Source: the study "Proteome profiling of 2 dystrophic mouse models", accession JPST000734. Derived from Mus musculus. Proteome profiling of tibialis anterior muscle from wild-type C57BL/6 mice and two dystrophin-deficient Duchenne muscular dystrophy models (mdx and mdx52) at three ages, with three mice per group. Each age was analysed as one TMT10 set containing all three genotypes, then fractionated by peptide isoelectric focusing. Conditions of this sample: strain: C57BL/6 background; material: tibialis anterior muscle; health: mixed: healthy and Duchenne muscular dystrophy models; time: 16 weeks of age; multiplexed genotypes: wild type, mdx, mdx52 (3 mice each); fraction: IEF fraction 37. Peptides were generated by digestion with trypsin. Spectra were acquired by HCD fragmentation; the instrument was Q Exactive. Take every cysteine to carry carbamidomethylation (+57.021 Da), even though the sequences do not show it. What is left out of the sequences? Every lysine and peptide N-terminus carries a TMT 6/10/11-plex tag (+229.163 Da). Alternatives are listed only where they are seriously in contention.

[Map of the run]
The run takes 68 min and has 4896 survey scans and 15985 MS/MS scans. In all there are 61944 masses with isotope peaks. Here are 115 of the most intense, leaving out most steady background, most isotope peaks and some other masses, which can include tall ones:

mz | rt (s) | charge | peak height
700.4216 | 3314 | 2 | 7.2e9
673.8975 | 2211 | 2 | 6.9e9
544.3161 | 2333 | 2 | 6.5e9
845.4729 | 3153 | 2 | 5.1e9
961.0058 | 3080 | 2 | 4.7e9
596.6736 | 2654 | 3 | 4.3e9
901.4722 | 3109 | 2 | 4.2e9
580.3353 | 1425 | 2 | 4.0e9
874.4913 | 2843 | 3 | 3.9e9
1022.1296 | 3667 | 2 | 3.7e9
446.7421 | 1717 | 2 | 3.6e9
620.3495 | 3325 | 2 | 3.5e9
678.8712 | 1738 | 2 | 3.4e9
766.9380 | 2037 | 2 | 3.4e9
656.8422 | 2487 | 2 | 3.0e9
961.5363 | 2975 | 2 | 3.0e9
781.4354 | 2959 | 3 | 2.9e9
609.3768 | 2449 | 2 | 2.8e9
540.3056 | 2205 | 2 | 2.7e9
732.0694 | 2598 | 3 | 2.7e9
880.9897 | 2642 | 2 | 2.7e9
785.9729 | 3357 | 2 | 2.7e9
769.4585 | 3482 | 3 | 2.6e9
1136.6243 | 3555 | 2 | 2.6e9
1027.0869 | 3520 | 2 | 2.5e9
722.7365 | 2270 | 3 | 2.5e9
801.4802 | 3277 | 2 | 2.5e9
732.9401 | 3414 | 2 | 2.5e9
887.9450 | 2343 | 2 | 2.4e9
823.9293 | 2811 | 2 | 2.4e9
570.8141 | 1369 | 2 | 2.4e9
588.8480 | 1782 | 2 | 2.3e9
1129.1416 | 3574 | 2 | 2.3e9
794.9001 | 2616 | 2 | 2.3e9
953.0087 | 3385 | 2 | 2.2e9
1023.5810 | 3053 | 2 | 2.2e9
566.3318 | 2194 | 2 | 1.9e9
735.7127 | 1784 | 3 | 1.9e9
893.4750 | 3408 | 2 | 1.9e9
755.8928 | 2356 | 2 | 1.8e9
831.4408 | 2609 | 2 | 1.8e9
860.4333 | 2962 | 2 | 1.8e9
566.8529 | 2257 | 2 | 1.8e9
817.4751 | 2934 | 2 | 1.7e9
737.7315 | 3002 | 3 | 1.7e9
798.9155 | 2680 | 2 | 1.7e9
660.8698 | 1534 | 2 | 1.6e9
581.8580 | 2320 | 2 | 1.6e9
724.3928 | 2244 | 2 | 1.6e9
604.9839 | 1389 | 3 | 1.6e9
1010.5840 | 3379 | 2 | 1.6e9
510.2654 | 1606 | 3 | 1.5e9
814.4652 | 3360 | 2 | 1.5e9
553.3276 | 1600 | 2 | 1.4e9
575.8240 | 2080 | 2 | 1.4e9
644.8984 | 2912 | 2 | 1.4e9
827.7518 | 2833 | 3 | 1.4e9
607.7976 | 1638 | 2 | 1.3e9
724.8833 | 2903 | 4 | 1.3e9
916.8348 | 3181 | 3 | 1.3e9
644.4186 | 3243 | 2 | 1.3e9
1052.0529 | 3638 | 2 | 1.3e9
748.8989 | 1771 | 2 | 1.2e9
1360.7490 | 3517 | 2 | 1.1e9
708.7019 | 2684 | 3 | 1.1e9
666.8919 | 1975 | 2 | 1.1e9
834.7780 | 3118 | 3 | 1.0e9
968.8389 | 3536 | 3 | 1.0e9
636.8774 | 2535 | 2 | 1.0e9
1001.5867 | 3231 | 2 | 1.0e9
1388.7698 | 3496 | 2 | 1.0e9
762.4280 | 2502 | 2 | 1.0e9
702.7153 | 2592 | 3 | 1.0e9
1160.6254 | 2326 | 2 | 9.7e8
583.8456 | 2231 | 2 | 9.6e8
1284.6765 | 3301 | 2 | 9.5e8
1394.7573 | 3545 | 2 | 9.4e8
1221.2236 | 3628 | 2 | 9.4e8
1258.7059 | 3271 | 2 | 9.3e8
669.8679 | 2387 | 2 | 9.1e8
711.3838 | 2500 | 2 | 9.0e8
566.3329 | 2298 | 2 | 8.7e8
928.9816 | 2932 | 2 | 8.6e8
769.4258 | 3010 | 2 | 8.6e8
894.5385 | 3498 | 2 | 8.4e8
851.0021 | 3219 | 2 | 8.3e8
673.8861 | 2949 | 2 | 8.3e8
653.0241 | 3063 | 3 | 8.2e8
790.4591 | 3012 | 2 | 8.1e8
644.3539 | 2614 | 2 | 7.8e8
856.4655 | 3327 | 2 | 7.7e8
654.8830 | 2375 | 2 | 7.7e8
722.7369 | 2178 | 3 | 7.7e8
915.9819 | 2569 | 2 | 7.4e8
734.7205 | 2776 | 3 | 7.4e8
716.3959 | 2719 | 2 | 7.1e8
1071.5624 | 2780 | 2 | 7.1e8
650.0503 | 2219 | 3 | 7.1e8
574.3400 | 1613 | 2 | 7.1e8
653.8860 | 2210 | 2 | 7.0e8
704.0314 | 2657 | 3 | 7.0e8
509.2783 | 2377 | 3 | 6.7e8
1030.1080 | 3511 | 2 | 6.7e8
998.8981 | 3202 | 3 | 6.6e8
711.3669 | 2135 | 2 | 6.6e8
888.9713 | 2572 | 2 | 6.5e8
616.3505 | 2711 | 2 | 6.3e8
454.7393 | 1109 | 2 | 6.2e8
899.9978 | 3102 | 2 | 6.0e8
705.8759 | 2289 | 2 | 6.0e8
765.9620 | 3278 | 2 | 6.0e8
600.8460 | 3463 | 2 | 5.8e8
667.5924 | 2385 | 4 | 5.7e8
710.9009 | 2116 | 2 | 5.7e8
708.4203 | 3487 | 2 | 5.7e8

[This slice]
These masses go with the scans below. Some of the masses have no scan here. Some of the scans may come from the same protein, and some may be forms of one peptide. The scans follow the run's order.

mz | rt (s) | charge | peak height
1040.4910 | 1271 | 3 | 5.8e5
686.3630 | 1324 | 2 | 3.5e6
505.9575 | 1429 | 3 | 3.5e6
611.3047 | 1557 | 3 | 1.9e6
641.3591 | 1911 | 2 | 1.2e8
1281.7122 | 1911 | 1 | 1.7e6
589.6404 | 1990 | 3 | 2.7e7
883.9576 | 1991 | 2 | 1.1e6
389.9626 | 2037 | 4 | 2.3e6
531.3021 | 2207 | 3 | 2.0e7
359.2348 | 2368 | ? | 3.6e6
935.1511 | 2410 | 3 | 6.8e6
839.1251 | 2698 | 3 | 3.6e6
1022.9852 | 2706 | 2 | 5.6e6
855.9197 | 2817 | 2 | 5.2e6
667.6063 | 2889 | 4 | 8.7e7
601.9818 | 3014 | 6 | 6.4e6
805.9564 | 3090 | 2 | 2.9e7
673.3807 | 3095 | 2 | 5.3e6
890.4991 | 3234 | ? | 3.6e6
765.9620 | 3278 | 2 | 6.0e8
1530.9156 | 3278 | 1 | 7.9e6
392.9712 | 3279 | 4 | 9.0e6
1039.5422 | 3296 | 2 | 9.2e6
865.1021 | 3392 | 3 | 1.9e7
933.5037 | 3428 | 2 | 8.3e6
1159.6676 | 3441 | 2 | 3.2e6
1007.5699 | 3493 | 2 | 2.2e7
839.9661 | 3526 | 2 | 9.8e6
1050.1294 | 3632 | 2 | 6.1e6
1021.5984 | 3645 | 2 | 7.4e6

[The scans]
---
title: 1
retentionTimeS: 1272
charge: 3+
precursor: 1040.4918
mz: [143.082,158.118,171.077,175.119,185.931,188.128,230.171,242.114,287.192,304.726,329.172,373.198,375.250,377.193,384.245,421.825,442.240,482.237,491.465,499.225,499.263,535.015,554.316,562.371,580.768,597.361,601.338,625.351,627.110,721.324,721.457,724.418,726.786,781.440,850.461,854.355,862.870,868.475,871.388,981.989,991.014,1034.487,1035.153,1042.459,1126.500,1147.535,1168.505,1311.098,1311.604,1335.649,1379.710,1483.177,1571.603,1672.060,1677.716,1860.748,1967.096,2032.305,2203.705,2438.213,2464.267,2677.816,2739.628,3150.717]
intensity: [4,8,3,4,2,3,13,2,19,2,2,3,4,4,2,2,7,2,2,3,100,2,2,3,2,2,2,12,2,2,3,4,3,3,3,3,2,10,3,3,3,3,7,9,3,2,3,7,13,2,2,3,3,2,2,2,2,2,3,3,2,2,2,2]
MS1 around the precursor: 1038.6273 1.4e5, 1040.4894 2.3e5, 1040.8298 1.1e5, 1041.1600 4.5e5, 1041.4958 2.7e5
Identified fragments:
  175.119 y1
  442.240 y4
  499.263 y5
  871.388 y9
  1042.459 y11
  721.324 y15(2+)
  1126.500 y24(2+)
  287.192 b1
  384.245 b2
  554.316 b4
  625.351 b5
  724.418 b6
  781.440 b7
  868.475 b8
  1379.710 b14
  981.989 b20(2+)
  1311.098 b27(2+)
  482.237 y5-NH3
  850.461 b8-H2O
  1034.487 parent-H2O(3+)
  143.082 P(+15.99)G-CO internal
  171.077 P(+15.99)G internal
  242.114 P(+15.99)GA internal
  230.171 cleaved tag
  1311.604 b27(2+) 13C
Proposed sequence: GPP(+15.99)GAVGSP(+15.99)GVNGAP(+15.99)GEAGRDGNP(+15.99)GSDGPP(+15.99)GR
P(correct): 35%

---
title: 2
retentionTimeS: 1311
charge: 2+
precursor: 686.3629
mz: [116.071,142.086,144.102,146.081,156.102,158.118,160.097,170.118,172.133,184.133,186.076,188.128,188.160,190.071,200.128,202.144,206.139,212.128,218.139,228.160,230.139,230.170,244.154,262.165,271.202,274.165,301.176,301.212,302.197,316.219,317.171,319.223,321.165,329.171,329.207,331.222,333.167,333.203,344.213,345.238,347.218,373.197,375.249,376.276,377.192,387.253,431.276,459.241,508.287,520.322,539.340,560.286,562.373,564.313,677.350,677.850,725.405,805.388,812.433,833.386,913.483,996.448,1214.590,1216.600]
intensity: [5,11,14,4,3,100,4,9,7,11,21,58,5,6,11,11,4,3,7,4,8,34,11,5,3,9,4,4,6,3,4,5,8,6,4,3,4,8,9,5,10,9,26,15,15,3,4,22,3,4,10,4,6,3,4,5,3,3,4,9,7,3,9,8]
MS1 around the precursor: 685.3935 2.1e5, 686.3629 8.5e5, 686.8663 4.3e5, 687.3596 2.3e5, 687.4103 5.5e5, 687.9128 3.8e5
Identified fragments:
  376.276 y1
  539.340 y2
  725.405 y4
  812.433 y5
  913.483 y6
  344.213 b1
  459.241 b2
  560.286 b3
  833.386 b6
  996.448 b7
  316.219 a1
  805.388 a6
  677.350 parent-H2O(2+)
  677.850 parent-NH3(2+)
  230.170 cleaved tag
Proposed sequence: NDTSGEYK
P(correct): 99%

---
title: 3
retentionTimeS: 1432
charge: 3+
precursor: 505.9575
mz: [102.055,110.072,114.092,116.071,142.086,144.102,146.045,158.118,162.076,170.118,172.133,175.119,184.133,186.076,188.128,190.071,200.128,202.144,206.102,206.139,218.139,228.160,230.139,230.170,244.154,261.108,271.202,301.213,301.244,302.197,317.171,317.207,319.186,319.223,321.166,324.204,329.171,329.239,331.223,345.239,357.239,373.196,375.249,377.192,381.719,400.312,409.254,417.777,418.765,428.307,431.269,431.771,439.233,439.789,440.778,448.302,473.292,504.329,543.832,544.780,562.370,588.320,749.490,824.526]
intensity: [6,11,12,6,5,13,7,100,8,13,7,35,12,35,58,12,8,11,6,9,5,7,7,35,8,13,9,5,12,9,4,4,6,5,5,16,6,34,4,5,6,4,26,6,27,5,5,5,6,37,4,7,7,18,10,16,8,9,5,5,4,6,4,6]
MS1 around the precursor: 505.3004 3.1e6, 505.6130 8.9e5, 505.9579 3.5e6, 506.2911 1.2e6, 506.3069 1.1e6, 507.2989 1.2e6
Identified fragments:
  175.119 y1
  324.204 y3(2+)
  381.719 y4(2+)
  439.233 y5(2+)
  544.780 y7(2+)
  329.239 b1
  428.307 b2
  301.244 a1
  400.312 a2
  588.320 N(+0.98)DK internal
  230.170 cleaved tag
Proposed sequence: VVPNN(+0.98)DKDR
P(correct): 95%

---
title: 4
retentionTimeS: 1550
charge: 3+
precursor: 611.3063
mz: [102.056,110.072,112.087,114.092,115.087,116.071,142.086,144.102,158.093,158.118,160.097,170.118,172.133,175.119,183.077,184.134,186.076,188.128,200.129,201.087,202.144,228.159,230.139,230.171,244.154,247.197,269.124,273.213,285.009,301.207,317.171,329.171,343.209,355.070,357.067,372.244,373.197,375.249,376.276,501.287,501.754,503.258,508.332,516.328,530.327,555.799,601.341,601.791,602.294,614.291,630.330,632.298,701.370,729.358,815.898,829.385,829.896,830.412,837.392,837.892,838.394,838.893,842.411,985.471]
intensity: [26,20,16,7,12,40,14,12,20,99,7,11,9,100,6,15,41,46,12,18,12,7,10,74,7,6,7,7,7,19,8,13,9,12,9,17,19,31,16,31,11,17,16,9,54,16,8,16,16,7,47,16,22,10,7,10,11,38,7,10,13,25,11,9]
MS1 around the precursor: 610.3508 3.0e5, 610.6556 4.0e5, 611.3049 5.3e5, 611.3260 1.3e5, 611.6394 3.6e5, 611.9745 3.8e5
Identified fragments:
  175.119 y1
  503.258 y4
  632.298 y5
  501.754 y8(2+)
  601.791 y10(2+)
  301.207 b1
  372.244 b2
  501.287 b3
  630.330 b4
  701.370 b5
  830.412 b6
  729.358 b11(2+)
  158.093 y1-NH3
  614.291 y5-H2O
  842.411 y7-NH3
  985.471 y8-NH3
  273.213 a1
  102.056 imm E
  112.087 imm R-NH3
  230.171 cleaved tag
  602.294 y10(2+) 13C
Proposed sequence: AAEEAEE(+14.02)AREQAER
P(correct): 90%

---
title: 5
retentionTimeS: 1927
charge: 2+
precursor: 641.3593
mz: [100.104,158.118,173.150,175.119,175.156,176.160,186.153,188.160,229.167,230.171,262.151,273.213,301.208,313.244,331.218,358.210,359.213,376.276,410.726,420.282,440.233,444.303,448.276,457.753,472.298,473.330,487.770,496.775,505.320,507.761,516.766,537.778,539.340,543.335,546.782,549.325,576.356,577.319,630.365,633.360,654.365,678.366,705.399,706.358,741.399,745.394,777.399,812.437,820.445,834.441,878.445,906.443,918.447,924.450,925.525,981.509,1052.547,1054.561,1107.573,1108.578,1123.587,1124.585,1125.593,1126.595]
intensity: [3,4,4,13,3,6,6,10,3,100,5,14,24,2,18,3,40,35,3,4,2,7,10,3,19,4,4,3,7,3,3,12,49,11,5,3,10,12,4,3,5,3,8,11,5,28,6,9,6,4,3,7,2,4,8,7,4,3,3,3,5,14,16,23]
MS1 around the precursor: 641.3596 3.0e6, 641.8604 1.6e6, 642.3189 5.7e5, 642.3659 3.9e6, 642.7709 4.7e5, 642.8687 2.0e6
Identified fragments:
  376.276 y1
  505.320 y2
  576.356 y3
  705.399 y4
  834.441 y5
  981.509 y6
  301.208 b1
  448.276 b2
  577.319 b3
  706.358 b4
  777.399 b5
  906.443 b6
  273.213 a1
  420.282 a2
  549.325 a3
  678.366 a4
  878.445 a6
  230.171 cleaved tag
Proposed sequence: AFEEAEK
P(correct): 99%

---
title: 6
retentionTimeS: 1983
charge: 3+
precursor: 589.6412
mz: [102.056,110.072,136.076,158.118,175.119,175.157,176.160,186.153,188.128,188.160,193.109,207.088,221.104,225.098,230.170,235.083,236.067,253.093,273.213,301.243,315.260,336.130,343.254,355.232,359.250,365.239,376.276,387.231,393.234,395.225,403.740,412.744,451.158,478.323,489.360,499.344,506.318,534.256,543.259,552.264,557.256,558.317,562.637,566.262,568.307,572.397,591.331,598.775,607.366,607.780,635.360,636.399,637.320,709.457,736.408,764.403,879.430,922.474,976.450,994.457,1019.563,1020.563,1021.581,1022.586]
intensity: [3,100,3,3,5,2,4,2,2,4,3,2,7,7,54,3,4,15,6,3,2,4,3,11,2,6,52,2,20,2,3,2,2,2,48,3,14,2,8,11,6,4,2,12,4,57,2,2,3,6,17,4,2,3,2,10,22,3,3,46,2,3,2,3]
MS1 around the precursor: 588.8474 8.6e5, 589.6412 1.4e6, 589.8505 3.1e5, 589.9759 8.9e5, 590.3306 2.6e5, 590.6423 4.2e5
Identified fragments:
  376.276 y1
  489.360 y2
  636.399 y3
  387.231 y4(2+)
  393.234 b1
  506.318 b2
  635.360 b3
  764.403 b4
  879.430 b5
  994.457 b6
  566.262 b7(2+)
  359.250 y1-NH3
  572.397 y3-CH4SO
  709.457 y4-CH4SO
  355.232 y4-CH4SO(2+)
  976.450 b6-H2O
  557.256 b7-H2O(2+)
  365.239 a1
  478.323 a2
  607.366 a3
  736.408 a4
  568.307 parent-CH4SO(3+)
  225.098 DH-CO internal
  253.093 DH internal
  102.056 imm E
  110.072 imm H
  136.076 imm Y
  230.170 cleaved tag
Proposed sequence: YLEEDDHM(+15.99)IK
P(correct): 99%

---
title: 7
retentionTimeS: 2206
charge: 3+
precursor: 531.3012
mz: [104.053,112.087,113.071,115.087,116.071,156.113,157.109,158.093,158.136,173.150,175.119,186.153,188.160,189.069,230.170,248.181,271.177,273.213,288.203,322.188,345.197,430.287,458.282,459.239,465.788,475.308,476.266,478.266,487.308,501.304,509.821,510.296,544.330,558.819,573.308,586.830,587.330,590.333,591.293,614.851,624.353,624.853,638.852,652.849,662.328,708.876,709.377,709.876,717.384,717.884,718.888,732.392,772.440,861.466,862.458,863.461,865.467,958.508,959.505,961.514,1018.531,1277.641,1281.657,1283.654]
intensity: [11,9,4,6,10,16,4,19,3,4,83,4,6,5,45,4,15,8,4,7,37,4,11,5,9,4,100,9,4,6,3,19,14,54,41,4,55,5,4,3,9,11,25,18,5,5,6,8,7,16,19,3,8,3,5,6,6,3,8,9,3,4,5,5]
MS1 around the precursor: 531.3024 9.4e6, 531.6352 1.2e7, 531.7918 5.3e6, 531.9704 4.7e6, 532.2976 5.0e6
Identified fragments:
  175.119 y1
  288.203 y2
  476.266 y4
  591.293 y5
  662.328 y6
  510.296 y7(2+)
  624.353 y9(2+)
  345.197 b1
  458.282 b2
  573.308 b3
  465.788 b4(2+)
  501.304 b5(2+)
  558.819 b6(2+)
  587.330 b7(2+)
  652.849 b8(2+)
  157.109 y1-H2O
  158.093 y1-NH3
  271.177 y2-NH3
  459.239 y4-NH3
  430.287 a2
  189.069 GM internal
  544.330 DKA internal
  104.053 imm M
  112.087 imm R-NH3
  230.170 cleaved tag
  624.853 y9(2+) 13C
Proposed sequence: DLDKADGMIR
P(correct): 99%

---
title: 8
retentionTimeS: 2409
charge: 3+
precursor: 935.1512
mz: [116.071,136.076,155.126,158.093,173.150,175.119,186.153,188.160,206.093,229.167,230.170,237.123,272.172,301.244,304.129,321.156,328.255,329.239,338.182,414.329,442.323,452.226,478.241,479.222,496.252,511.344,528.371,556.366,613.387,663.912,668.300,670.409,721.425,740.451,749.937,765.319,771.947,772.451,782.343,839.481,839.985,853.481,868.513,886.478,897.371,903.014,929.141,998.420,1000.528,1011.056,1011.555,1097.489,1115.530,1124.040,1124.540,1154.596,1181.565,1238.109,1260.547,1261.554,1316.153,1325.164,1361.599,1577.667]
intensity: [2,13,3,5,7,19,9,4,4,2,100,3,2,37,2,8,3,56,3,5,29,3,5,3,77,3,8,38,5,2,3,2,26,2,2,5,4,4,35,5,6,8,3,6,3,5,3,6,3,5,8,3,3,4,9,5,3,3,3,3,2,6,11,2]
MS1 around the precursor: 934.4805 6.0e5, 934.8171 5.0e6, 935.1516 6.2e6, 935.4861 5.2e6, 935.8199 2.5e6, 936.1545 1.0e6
Identified fragments:
  175.119 y1
  338.182 y2
  496.252 y4
  668.300 y6
  782.343 y7
  897.371 y8
  998.420 y9
  1097.489 y10
  1260.547 y11
  1361.599 y12
  1577.667 y14
  1124.040 y19(2+)
  329.239 b1
  442.323 b2
  556.366 b3
  740.451 b5
  868.513 b7
  613.387 b8(2+)
  663.912 b9(2+)
  721.425 b10(2+)
  771.947 b11(2+)
  853.481 b12(2+)
  903.014 b13(2+)
  1011.056 b15(2+)
  158.093 y1-NH3
  321.156 y2-NH3
  478.241 y4-H2O
  479.222 y4-NH3
  765.319 y7-NH3
  1115.530 y19-NH3(2+)
  301.244 a1
  414.329 a2
  528.371 a3
  929.141 parent-NH3(3+)
  670.409 PSGAK internal
  136.076 imm Y
  230.170 cleaved tag
  772.451 b11(2+) 13C
  1011.555 b15(2+) 13C
  1124.540 y19(2+) 13C
  1261.554 y11 13C
Proposed sequence: VLNPSGAKTDTYVTDNGDGTYR via the M+1 peak
P(correct): 99%

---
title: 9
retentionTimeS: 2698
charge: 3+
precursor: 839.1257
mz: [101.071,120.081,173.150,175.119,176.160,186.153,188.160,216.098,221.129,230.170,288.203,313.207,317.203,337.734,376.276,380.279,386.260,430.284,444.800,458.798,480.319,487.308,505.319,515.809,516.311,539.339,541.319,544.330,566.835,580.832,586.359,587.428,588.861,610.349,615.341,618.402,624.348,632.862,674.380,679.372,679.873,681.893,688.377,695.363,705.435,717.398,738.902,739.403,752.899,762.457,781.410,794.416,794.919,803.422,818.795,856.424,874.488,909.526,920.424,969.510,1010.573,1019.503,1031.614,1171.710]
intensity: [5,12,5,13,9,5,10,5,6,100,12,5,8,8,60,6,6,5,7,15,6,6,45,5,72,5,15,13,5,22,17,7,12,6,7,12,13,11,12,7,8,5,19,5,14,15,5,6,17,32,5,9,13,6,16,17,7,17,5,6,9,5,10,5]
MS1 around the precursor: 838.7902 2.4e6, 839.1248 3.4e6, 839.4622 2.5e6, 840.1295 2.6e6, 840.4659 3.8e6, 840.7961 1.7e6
Identified fragments:
  376.276 y1
  505.319 y2
  618.402 y3
  705.435 y4
  762.457 y5
  909.526 y6
  1010.573 y7
  587.428 b1
  337.734 b2(2+)
  458.798 b4(2+)
  1031.614 b5
  516.311 b5(2+)
  580.832 b6(2+)
  624.348 b7(2+)
  688.377 b8(2+)
  752.899 b9(2+)
  803.422 b10(2+)
  487.308 y2-H2O
  615.341 b7-H2O(2+)
  679.372 b8-H2O(2+)
  794.416 b10-H2O(2+)
  216.098 SQ internal
  101.071 imm Q
  120.081 imm F
  230.170 cleaved tag
  679.873 b8-H2O(2+) 13C
  794.919 b10-H2O(2+) 13C
Proposed sequence: KSLEDESQETFGSLEK via the M+1 peak
P(correct): 99%

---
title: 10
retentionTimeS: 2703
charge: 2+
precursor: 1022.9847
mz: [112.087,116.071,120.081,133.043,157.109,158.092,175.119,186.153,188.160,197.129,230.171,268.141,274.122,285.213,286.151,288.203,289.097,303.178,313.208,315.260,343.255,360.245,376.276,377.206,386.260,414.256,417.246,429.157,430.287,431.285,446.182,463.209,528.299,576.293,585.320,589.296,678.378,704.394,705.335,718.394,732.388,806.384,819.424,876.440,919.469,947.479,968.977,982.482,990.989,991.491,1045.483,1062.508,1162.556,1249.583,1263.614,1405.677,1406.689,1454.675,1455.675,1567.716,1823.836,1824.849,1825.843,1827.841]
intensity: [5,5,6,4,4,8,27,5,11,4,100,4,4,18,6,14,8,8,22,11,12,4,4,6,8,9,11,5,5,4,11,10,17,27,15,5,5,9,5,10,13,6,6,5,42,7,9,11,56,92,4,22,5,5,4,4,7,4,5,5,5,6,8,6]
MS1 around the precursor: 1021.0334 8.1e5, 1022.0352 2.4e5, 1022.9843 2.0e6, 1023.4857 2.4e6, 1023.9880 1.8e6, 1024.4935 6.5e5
Identified fragments:
  175.119 y1
  303.178 y2
  463.209 y3
  576.293 y4
  705.335 y5
  806.384 y6
  919.469 y7
  1162.556 y10
  1249.583 y11
  1567.716 y14
  377.206 b1
  157.109 y1-H2O
  158.092 y1-NH3
  286.151 y2-NH3
  446.182 y3-NH3
  414.256 b2-CH4SO
  528.299 b3-CH4SO
  585.320 b4-CH4SO
  732.388 b5-CH4SO
  819.424 b6-CH4SO
  876.440 b7-CH4SO
  947.479 b8-CH4SO
  1062.508 b9-CH4SO
  1405.677 b12-CH4SO
  990.989 parent-CH4SO(2+)
  112.087 imm R-NH3
  120.081 imm F
  133.043 imm C(cam)
  230.171 cleaved tag
  991.491 parent-CH4SO(2+) 13C
  1406.689 b12-CH4SO 13C
Proposed sequence: M(+15.99)TNGFSGADLTEICQR
P(correct): 99%

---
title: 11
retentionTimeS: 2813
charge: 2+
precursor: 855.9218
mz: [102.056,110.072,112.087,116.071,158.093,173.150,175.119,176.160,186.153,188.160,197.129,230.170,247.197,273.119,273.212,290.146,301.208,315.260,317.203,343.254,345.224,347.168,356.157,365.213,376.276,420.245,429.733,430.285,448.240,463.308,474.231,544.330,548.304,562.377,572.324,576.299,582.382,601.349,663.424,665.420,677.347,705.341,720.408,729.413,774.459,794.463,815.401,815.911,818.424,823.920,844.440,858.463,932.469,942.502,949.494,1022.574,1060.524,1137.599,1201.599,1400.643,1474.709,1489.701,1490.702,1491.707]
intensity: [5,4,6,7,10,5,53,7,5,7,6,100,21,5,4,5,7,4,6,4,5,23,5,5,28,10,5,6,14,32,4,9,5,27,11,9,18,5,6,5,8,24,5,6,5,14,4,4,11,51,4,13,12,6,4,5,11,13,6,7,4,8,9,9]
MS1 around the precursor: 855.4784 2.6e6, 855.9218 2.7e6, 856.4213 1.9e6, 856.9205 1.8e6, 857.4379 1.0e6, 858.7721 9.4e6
Identified fragments:
  175.119 y1
  290.146 y2
  448.240 b1
  576.299 b2
  705.341 b3
  818.424 b4
  932.469 b5
  1060.524 b6
  158.093 y1-NH3
  273.119 y2-NH3
  474.231 y4-CH4SO
  942.502 y8-CH4SO
  420.245 a1
  548.304 a2
  677.347 a3
  823.920 parent-CH4SO(2+)
  102.056 imm E
  112.087 imm R-NH3
  230.170 cleaved tag
Proposed sequence: W(+31.99)QELNQLTM(+15.99)DR
P(correct): 90%

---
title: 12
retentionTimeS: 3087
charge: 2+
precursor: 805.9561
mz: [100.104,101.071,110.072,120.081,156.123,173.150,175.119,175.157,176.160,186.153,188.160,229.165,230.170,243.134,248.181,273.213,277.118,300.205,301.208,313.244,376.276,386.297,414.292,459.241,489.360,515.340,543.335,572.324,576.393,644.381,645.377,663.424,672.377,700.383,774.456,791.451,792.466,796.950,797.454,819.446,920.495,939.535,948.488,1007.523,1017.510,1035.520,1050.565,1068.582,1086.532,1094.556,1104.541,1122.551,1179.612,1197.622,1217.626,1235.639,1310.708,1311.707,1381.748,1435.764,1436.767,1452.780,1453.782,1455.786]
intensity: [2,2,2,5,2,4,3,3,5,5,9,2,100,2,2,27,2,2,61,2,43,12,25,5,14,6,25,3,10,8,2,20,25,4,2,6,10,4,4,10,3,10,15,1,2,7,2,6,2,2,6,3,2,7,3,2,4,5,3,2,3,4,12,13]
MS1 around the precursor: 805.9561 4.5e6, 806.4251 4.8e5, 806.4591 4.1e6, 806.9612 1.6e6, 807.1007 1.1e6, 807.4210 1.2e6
Identified fragments:
  376.276 y1
  489.360 y2
  576.393 y3
  663.424 y4
  792.466 y5
  939.535 y6
  1068.582 y7
  1197.622 y8
  1310.708 y9
  301.208 b1
  414.292 b2
  543.335 b3
  672.377 b4
  819.446 b5
  948.488 b6
  1035.520 b7
  1122.551 b8
  1235.639 b9
  774.456 y5-H2O
  1050.565 y7-H2O
  1179.612 y8-H2O
  1017.510 b7-H2O
  1104.541 b8-H2O
  1217.626 b9-H2O
  273.213 a1
  386.297 a2
  515.340 a3
  644.381 a4
  791.451 a5
  920.495 a6
  1007.523 a7
  1094.556 a8
  796.950 parent-H2O(2+)
  243.134 IE internal
  277.118 EF internal
  120.081 imm F
  230.170 cleaved tag
  797.454 parent-H2O(2+) 13C
  1311.707 y9 13C
Proposed sequence: AIEEFESSLK
P(correct): 99%

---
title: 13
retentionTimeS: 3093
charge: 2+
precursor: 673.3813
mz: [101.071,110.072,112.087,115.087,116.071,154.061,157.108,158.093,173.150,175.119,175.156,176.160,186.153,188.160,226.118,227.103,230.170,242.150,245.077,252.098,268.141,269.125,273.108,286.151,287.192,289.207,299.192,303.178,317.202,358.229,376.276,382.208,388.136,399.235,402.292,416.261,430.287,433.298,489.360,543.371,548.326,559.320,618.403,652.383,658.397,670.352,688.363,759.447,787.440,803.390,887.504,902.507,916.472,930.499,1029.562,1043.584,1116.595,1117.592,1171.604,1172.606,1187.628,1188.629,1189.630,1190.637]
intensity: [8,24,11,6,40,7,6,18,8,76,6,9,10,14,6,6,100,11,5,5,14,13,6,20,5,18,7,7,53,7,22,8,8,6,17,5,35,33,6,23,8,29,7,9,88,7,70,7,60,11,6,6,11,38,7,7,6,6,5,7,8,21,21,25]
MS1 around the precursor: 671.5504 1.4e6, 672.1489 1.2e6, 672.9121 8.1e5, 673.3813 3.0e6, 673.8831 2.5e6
Identified fragments:
  175.119 y1
  303.178 y2
  416.261 y3
  559.320 y4
  688.363 y5
  803.390 y6
  916.472 y7
  1029.562 y8
  317.202 b1
  430.287 b2
  543.371 b3
  658.397 b4
  787.440 b5
  930.499 b6
  1043.584 b7
  157.108 y1-H2O
  158.093 y1-NH3
  286.151 y2-NH3
  399.235 y3-NH3
  670.352 y5-H2O
  289.207 a1
  402.292 a2
  759.447 a5
  902.507 a6
  242.150 LQ internal
  245.077 DE internal
  273.108 EE(+14.02) internal
  388.136 DEE(+14.02) internal
  101.071 imm Q
  112.087 imm R-NH3
  230.170 cleaved tag
Proposed sequence: SILDEE(+14.02)LQR
P(correct): 90%

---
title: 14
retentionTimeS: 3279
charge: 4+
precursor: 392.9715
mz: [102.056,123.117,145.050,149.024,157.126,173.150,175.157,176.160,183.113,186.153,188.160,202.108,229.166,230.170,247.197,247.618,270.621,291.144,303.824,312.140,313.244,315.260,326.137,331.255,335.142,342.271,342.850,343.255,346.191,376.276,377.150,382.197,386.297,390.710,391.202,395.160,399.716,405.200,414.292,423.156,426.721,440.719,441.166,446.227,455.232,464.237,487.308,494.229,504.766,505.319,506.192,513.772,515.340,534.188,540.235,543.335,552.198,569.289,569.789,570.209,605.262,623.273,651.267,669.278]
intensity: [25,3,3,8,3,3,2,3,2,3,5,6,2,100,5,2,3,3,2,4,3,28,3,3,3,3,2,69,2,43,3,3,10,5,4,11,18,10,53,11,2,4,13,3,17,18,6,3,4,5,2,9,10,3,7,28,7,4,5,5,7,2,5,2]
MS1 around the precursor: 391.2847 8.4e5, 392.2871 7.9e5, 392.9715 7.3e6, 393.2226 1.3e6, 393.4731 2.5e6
Identified fragments:
  376.276 y1
  505.319 y2
  464.237 y6(2+)
  513.772 y7(2+)
  343.255 b1
  414.292 b2
  543.335 b3
  487.308 y2-H2O
  455.232 y6-H2O(2+)
  504.766 y7-H2O(2+)
  569.289 y8-H2O(2+)
  315.260 a1
  386.297 a2
  515.340 a3
  423.156 E(+37.95)AAL internal
  102.056 imm E
  230.170 cleaved tag
  569.789 y8-H2O(2+) 13C
Proposed sequence: LAEVEAALEK and a calcium ion in place of two protons (+37.947 Da), position not fixed by the fragments
P(correct): 90%

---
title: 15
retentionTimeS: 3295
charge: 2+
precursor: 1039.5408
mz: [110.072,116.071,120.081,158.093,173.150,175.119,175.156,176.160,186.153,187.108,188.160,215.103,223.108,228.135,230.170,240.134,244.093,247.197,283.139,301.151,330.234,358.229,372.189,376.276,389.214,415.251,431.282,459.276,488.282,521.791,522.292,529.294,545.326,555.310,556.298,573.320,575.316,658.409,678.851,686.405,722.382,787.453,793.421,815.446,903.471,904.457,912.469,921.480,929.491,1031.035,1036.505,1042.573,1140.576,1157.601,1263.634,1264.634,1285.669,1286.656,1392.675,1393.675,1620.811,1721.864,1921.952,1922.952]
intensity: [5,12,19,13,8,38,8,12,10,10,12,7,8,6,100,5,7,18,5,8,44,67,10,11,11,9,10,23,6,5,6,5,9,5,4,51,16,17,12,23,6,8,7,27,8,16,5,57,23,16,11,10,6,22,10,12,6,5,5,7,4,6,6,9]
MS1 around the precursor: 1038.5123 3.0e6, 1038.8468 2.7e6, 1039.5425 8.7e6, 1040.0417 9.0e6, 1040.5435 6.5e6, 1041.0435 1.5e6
Identified fragments:
  175.119 y1
  389.214 y3
  488.282 y4
  575.316 y5
  722.382 y6
  793.421 y7
  921.480 y8
  1036.505 y9
  1263.634 y11
  1392.675 y12
  358.229 b1
  459.276 b2
  573.320 b3
  686.405 b4
  815.446 b5
  929.491 b6
  1042.573 b7
  1157.601 b8
  1285.669 b9
  158.093 y1-NH3
  301.151 y2-NH3
  372.189 y3-NH3
  903.471 y8-H2O
  904.457 y8-NH3
  555.310 b3-H2O
  556.298 b3-NH3
  912.469 b6-NH3
  1140.576 b8-NH3
  330.234 a1
  431.282 a2
  545.326 a3
  658.409 a4
  787.453 a5
  1031.035 parent-NH3(2+)
  187.108 SV internal
  215.103 AE(+14.02) internal
  228.135 NL internal
  244.093 EN internal
  120.081 imm F
  230.170 cleaved tag
  1264.634 y11 13C
  1393.675 y12 13C
Proposed sequence: QTNLENLDQAFSVAE(+14.02)R
P(correct): 90%

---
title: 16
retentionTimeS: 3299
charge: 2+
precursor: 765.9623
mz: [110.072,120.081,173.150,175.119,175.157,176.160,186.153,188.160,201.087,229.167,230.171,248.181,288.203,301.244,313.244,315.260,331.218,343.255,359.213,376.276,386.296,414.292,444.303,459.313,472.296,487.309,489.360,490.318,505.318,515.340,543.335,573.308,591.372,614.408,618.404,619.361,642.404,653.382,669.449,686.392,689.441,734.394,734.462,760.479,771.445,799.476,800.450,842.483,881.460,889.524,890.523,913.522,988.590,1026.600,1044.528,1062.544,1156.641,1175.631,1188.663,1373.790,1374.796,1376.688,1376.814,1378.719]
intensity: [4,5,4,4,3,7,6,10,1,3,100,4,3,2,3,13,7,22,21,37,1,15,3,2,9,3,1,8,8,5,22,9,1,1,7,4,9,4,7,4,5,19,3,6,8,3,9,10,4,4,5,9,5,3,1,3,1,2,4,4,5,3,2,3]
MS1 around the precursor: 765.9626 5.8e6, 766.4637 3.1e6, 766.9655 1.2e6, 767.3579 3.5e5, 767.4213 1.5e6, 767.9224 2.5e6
Compared with scan 14, this peptide measures about 37.95 Da lighter. Recurring here: that scan's b1, b2, b3, y1 and y2.
Identified fragments:
  376.276 y1
  505.318 y2
  618.404 y3
  689.441 y4
  760.479 y5
  889.524 y6
  988.590 y7
  1188.663 y9
  343.255 b1
  414.292 b2
  543.335 b3
  642.404 b4
  771.445 b5
  842.483 b6
  913.522 b7
  1026.600 b8
  487.309 y2-H2O
  315.260 a1
  386.296 a2
  515.340 a3
  614.408 a4
  230.171 cleaved tag
  890.523 y6 13C
Proposed sequence: LAEVEAALEK
P(correct): 99%

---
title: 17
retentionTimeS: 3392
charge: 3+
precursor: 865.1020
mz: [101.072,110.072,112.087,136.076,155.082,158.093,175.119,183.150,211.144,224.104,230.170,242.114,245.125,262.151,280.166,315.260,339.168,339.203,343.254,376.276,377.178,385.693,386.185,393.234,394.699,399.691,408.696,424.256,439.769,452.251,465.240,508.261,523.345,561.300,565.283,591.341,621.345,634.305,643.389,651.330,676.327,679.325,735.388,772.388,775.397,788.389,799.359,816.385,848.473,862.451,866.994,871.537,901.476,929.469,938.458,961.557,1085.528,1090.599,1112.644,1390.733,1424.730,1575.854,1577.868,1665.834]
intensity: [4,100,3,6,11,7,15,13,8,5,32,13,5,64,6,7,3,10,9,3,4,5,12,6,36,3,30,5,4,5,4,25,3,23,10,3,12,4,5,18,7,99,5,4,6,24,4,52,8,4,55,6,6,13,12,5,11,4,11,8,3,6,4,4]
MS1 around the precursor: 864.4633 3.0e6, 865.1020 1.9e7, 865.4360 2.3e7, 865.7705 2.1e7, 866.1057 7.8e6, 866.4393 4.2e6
Identified fragments:
  175.119 y1
  262.151 y2
  377.178 y3
  561.300 y5
  676.327 y6
  775.397 y7
  938.458 y8
  1085.528 y9
  393.234 b1
  508.261 b2
  565.283 b3
  679.325 b4
  816.385 b5
  408.696 b5(2+)
  929.469 b6
  465.240 b6(2+)
  158.093 y1-NH3
  245.125 y2-NH3
  799.359 b5-NH3
  399.691 b5-H2O(2+)
  651.330 a4
  788.389 a5
  901.476 a6
  155.082 PG internal
  183.150 IP-CO internal
  211.144 IP internal
  224.104 PGS-H2O internal
  242.114 PGS internal
  339.168 PGSP internal
  339.203 PLQ internal
  452.251 PGSPL internal
  101.072 imm Q
  110.072 imm H
  112.087 imm R-NH3
  136.076 imm Y
  230.170 cleaved tag
Proposed sequence: YDGNHIPGSPLQFYVDAIN(+0.98)SR
P(correct): 99%

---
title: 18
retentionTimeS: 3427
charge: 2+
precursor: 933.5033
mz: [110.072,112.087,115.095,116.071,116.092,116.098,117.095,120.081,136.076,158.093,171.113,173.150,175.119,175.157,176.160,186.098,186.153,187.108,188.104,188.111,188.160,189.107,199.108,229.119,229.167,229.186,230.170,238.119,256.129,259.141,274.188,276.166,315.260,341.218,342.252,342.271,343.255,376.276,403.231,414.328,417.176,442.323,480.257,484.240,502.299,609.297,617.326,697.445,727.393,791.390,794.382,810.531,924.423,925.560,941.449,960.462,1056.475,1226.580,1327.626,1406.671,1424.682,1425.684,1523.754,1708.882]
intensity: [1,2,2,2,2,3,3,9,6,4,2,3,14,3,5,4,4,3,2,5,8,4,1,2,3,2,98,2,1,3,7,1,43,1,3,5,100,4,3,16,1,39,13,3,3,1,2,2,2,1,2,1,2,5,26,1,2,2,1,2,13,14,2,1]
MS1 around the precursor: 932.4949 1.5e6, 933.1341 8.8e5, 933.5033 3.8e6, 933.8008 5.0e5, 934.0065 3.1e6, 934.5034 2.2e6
Identified fragments:
  175.119 y1
  276.166 y2
  480.257 y4
  609.297 y5
  794.382 y7
  941.449 y8
  1056.475 y9
  1226.580 y11
  1327.626 y12
  1424.682 y13
  1523.754 y14
  343.255 b1
  442.323 b2
  697.445 b5
  810.531 b6
  925.560 b7
  158.093 y1-NH3
  259.141 y2-NH3
  924.423 y8-NH3
  1406.671 y13-H2O
  315.260 a1
  414.328 a2
  171.113 GL internal
  199.108 PT internal
  229.119 LD internal
  238.119 PTG-H2O internal
  256.129 PTG internal
  484.240 PTGLD internal
  112.087 imm R-NH3
  120.081 imm F
  230.170 cleaved tag
  1425.684 y13 13C
Proposed sequence: LVPTGLDFGQEGFTR
P(correct): 99%

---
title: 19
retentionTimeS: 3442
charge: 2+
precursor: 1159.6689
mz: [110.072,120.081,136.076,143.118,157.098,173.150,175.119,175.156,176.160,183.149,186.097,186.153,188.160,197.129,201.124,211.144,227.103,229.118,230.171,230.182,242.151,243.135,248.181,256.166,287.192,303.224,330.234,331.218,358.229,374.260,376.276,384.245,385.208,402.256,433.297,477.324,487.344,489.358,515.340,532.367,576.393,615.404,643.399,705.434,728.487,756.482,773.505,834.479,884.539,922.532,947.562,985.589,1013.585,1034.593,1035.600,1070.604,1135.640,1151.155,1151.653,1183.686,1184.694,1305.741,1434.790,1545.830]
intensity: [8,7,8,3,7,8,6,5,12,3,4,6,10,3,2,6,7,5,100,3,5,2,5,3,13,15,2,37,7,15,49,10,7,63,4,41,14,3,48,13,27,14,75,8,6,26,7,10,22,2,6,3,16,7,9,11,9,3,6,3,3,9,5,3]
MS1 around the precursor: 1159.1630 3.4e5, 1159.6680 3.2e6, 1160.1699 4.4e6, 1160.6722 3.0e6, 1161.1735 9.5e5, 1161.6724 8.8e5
Identified fragments:
  376.276 y1
  477.324 y2
  576.393 y3
  705.434 y4
  834.479 y5
  947.562 y6
  1034.593 y7
  1135.640 y8
  1305.741 y10
  1434.790 y11
  331.218 b1
  402.256 b2
  515.340 b3
  643.399 b4
  756.482 b5
  884.539 b6
  1013.585 b7
  1070.604 b8
  1183.686 b9
  1545.830 y12-NH3
  384.245 b2-H2O
  303.224 a1
  374.260 a2
  487.344 a3
  615.404 a4
  728.487 a5
  985.589 a7
  1151.155 parent-NH3(2+)
  201.124 SI internal
  229.118 EV internal
  242.151 LQ internal
  243.135 IE internal
  230.171 cleaved tag
  1151.653 parent-NH3(2+) 13C
  1184.694 b9 13C
Proposed sequence: TALQLQEGLTSIEEVTK
P(correct): 99%

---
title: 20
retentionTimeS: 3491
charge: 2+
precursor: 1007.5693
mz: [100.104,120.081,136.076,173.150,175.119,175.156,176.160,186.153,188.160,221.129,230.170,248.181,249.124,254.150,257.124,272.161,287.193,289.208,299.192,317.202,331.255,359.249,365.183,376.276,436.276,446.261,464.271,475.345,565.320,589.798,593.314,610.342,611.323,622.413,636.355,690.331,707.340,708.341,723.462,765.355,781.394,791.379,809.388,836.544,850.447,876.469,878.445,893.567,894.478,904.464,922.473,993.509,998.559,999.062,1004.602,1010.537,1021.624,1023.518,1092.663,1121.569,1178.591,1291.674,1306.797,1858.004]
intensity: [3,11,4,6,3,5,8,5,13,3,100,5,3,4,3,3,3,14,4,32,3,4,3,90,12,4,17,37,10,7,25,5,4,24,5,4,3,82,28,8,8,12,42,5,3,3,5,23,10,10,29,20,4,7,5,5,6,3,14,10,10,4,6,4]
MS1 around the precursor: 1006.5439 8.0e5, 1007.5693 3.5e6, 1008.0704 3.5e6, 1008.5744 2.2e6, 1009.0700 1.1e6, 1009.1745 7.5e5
Identified fragments:
  376.276 y1
  475.345 y2
  622.413 y3
  723.462 y4
  836.544 y5
  893.567 y6
  1021.624 y7
  1092.663 y8
  1306.797 y10
  317.202 b1
  464.271 b2
  593.314 b3
  708.341 b4
  809.388 b5
  922.473 b6
  993.509 b7
  1121.569 b8
  1178.591 b9
  1291.674 b10
  359.249 y1-NH3
  1004.602 y7-NH3
  446.261 b2-H2O
  690.331 b4-H2O
  791.379 b5-H2O
  904.464 b6-H2O
  289.208 a1
  436.276 a2
  565.320 a3
  781.394 a5
  894.478 a6
  998.559 parent-H2O(2+)
  999.062 parent-NH3(2+)
  221.129 TF-CO internal
  249.124 TF internal
  254.150 GIT-H2O internal
  257.124 AQG internal
  272.161 GIT internal
  120.081 imm F
  230.170 cleaved tag
Proposed sequence: SFEDTIAQGITFVK
P(correct): 99%

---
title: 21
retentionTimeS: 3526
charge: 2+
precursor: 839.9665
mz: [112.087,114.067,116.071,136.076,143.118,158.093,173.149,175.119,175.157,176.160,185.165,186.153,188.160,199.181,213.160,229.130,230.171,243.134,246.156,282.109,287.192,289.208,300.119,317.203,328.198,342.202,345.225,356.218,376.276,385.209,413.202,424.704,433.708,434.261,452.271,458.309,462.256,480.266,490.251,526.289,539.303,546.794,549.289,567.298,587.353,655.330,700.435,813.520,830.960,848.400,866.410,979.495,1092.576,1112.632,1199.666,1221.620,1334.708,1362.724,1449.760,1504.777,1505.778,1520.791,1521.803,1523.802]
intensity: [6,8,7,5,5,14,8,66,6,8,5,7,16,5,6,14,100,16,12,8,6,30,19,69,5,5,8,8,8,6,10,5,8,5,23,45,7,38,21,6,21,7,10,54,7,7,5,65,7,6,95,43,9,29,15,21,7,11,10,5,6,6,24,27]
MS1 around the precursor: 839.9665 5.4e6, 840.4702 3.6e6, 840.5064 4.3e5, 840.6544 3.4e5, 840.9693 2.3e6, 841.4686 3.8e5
Identified fragments:
  175.119 y1
  246.156 y2
  345.225 y3
  458.309 y4
  587.353 y5
  700.435 y6
  813.520 y7
  1112.632 y10
  1199.666 y11
  1362.724 y12
  317.203 b1
  480.266 b2
  567.298 b3
  866.410 b6
  979.495 b7
  1092.576 b8
  1221.620 b9
  1334.708 b10
  158.093 y1-NH3
  229.130 y2-NH3
  328.198 y3-NH3
  462.256 b2-H2O
  549.289 b3-H2O
  848.400 b6-H2O
  289.208 a1
  452.271 a2
  539.303 a3
  830.960 parent-H2O(2+)
  185.165 LV-CO internal
  213.160 LV internal
  243.134 IE internal
  282.109 PSD-H2O internal
  300.119 PSD internal
  342.202 DLI internal
  356.218 LIE internal
  413.202 PSDL internal
  526.289 PSDLI internal
  655.330 PSDLIE internal
  112.087 imm R-NH3
  136.076 imm Y
  230.171 cleaved tag
Proposed sequence: SYSPSDLIELVAR
P(correct): 99%

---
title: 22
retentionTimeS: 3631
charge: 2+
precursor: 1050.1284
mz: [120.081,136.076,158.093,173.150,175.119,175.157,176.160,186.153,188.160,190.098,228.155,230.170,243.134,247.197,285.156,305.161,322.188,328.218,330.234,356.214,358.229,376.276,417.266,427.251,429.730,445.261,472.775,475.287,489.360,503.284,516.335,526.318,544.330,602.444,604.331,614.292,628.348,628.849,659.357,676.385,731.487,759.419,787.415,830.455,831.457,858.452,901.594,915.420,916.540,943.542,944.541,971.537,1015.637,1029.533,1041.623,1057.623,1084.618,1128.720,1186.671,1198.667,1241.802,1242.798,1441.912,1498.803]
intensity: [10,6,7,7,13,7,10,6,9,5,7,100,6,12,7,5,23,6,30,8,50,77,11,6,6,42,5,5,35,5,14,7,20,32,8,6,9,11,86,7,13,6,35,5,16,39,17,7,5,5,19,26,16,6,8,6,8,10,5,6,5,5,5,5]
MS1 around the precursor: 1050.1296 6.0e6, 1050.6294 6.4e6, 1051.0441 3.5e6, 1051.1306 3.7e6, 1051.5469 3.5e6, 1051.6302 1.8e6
Identified fragments:
  376.276 y1
  489.360 y2
  602.444 y3
  731.487 y4
  901.594 y6
  1015.637 y7
  1128.720 y8
  1241.802 y9
  358.229 b1
  445.261 b2
  544.330 b3
  659.357 b4
  787.415 b5
  858.452 b6
  971.537 b7
  1084.618 b8
  1198.667 b9
  427.251 b2-H2O
  526.318 b3-H2O
  330.234 a1
  417.266 a2
  516.335 a3
  759.419 a5
  830.455 a6
  943.542 a7
  1041.623 parent-NH3(2+)
  243.134 LE internal
  285.156 LNG internal
  230.170 cleaved tag
  1242.798 y9 13C
Proposed sequence: QSVDQALLNGLELLK
P(correct): 99%

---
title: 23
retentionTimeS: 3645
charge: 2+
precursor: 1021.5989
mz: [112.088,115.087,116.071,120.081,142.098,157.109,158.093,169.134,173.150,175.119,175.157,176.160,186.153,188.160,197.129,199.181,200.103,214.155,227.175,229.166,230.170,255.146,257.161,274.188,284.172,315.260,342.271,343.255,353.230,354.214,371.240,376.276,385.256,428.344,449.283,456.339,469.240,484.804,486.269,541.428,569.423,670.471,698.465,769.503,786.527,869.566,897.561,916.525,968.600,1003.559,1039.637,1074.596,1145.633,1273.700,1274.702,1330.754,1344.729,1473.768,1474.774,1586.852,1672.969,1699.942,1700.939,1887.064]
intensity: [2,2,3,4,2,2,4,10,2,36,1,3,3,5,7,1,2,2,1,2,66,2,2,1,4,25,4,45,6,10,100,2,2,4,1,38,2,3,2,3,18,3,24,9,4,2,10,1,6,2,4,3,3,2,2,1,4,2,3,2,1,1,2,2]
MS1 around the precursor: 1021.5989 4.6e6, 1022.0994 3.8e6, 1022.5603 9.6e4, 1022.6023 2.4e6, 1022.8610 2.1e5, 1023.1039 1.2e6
Identified fragments:
  175.119 y1
  274.188 y2
  371.240 y3
  486.269 y4
  916.525 y8
  1003.559 y9
  1074.596 y10
  1145.633 y11
  1273.700 y12
  1344.729 y13
  1473.768 y14
  1586.852 y15
  1699.942 y16
  343.255 b1
  456.339 b2
  569.423 b3
  698.465 b4
  769.503 b5
  897.561 b6
  968.600 b7
  1039.637 b8
  1330.754 b11
  157.109 y1-H2O
  158.093 y1-NH3
  257.161 y2-NH3
  353.230 y3-H2O
  354.214 y3-NH3
  469.240 y4-NH3
  315.260 a1
  428.344 a2
  541.428 a3
  670.471 a4
  869.566 a6
  169.134 PV-CO internal
  197.129 PV internal
  199.181 LL-CO internal
  200.103 AQ internal
  227.175 LL internal
  112.088 imm R-NH3
  120.081 imm F
  230.170 cleaved tag
  1274.702 y12 13C
  1474.774 y14 13C
  1700.939 y16 13C
Proposed sequence: ILLEAQAASGFLLDPVR
P(correct): 99%

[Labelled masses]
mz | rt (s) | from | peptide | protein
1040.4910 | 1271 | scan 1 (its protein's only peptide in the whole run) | GPP(+15.99)GAVGSP(+15.99)GVNGAP(+15.99)GEAGRDGNP(+15.99)GSDGPP(+15.99)GR (only a guess) | Col1a2, if the peptide is right (rests on one peptide)
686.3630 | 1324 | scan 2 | NDTSGEYK | Anxa6
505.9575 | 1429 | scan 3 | VVPNN(+0.98)DKDR | Flnc
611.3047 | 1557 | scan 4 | AAEEAEE(+14.02)AREQAER | Plec
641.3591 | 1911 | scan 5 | AFEEAEK | Vcp
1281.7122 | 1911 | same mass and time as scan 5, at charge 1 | AFEEAEK | Vcp
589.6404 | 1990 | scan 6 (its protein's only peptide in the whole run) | YLEEDDHM(+15.99)IK | Nes (rests on one peptide)
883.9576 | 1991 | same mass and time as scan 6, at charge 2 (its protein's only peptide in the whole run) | YLEEDDHM(+15.99)IK | Nes (rests on one peptide)
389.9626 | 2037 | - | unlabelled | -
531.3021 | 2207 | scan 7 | DLDKADGMIR | Plec
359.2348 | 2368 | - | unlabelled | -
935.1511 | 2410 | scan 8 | VLNPSGAKTDTYVTDNGDGTYR via the M+1 peak | Flnc
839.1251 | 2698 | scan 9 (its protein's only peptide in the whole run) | KSLEDESQETFGSLEK via the M+1 peak | Nes (rests on one peptide)
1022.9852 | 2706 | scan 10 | M(+15.99)TNGFSGADLTEICQR | Vcp
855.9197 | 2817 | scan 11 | W(+31.99)QELNQLTM(+15.99)DR | Dst
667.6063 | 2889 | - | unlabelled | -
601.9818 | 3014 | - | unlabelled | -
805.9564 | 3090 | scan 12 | AIEEFESSLK | Dst
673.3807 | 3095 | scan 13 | SILDEE(+14.02)LQR | Plec
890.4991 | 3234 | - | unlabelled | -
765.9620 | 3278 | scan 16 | LAEVEAALEK | Plec
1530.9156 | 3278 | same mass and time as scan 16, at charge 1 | LAEVEAALEK | Plec
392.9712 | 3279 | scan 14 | LAEVEAALEK, carrying a calcium ion in place of two protons (+37.947 Da) at an undetermined site | Plec
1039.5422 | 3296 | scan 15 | QTNLENLDQAFSVAE(+14.02)R | Plec
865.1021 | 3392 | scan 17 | YDGNHIPGSPLQFYVDAIN(+0.98)SR | Flnc
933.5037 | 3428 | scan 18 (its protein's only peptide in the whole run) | LVPTGLDFGQEGFTR | Nop2 (rests on one peptide)
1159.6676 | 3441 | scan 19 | TALQLQEGLTSIEEVTK | Plec
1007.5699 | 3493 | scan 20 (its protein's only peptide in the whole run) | SFEDTIAQGITFVK | Txndc5 (rests on one peptide)
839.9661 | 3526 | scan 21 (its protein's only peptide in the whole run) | SYSPSDLIELVAR | Elp3 (rests on one peptide)
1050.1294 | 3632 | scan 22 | QSVDQALLNGLELLK | Dst
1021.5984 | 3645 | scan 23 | ILLEAQAASGFLLDPVR | Plec

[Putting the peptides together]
- Scans 3, 8 and 17: 3 peptides of Filamin-C (Flnc, Q8VHX6). These scans cover residues 327-335, 1293-1314 and 1841-1861 of its 2726 residues.
- Scans 4, 7, 13, 14, 15, 16, 19 and 23: 7 peptides of Plectin (Plec, Q9QXS1). These scans cover residues 361-376, 589-598, 1507-1516, 2234-2247, 2348-2356, 2872-2888 and 4051-4067 of its 4691 residues.
- Scans 5 and 10: 2 peptides of Transitional endoplasmic reticulum ATPase (Vcp, Q01853). These scans cover residues 289-295 and 678-693 of its 806 residues.
- Scans 6 and 9: 2 peptides of Nestin (Nes, Q6P5H2). These scans cover residues 897-906 and 1009-1024 of its 1864 residues.
- Scans 11, 12 and 22: 3 peptides of Dystonin (Dst, Q91ZU6). These scans cover residues 647-656, 4537-4547 and 5487-5501 of its 7393 residues.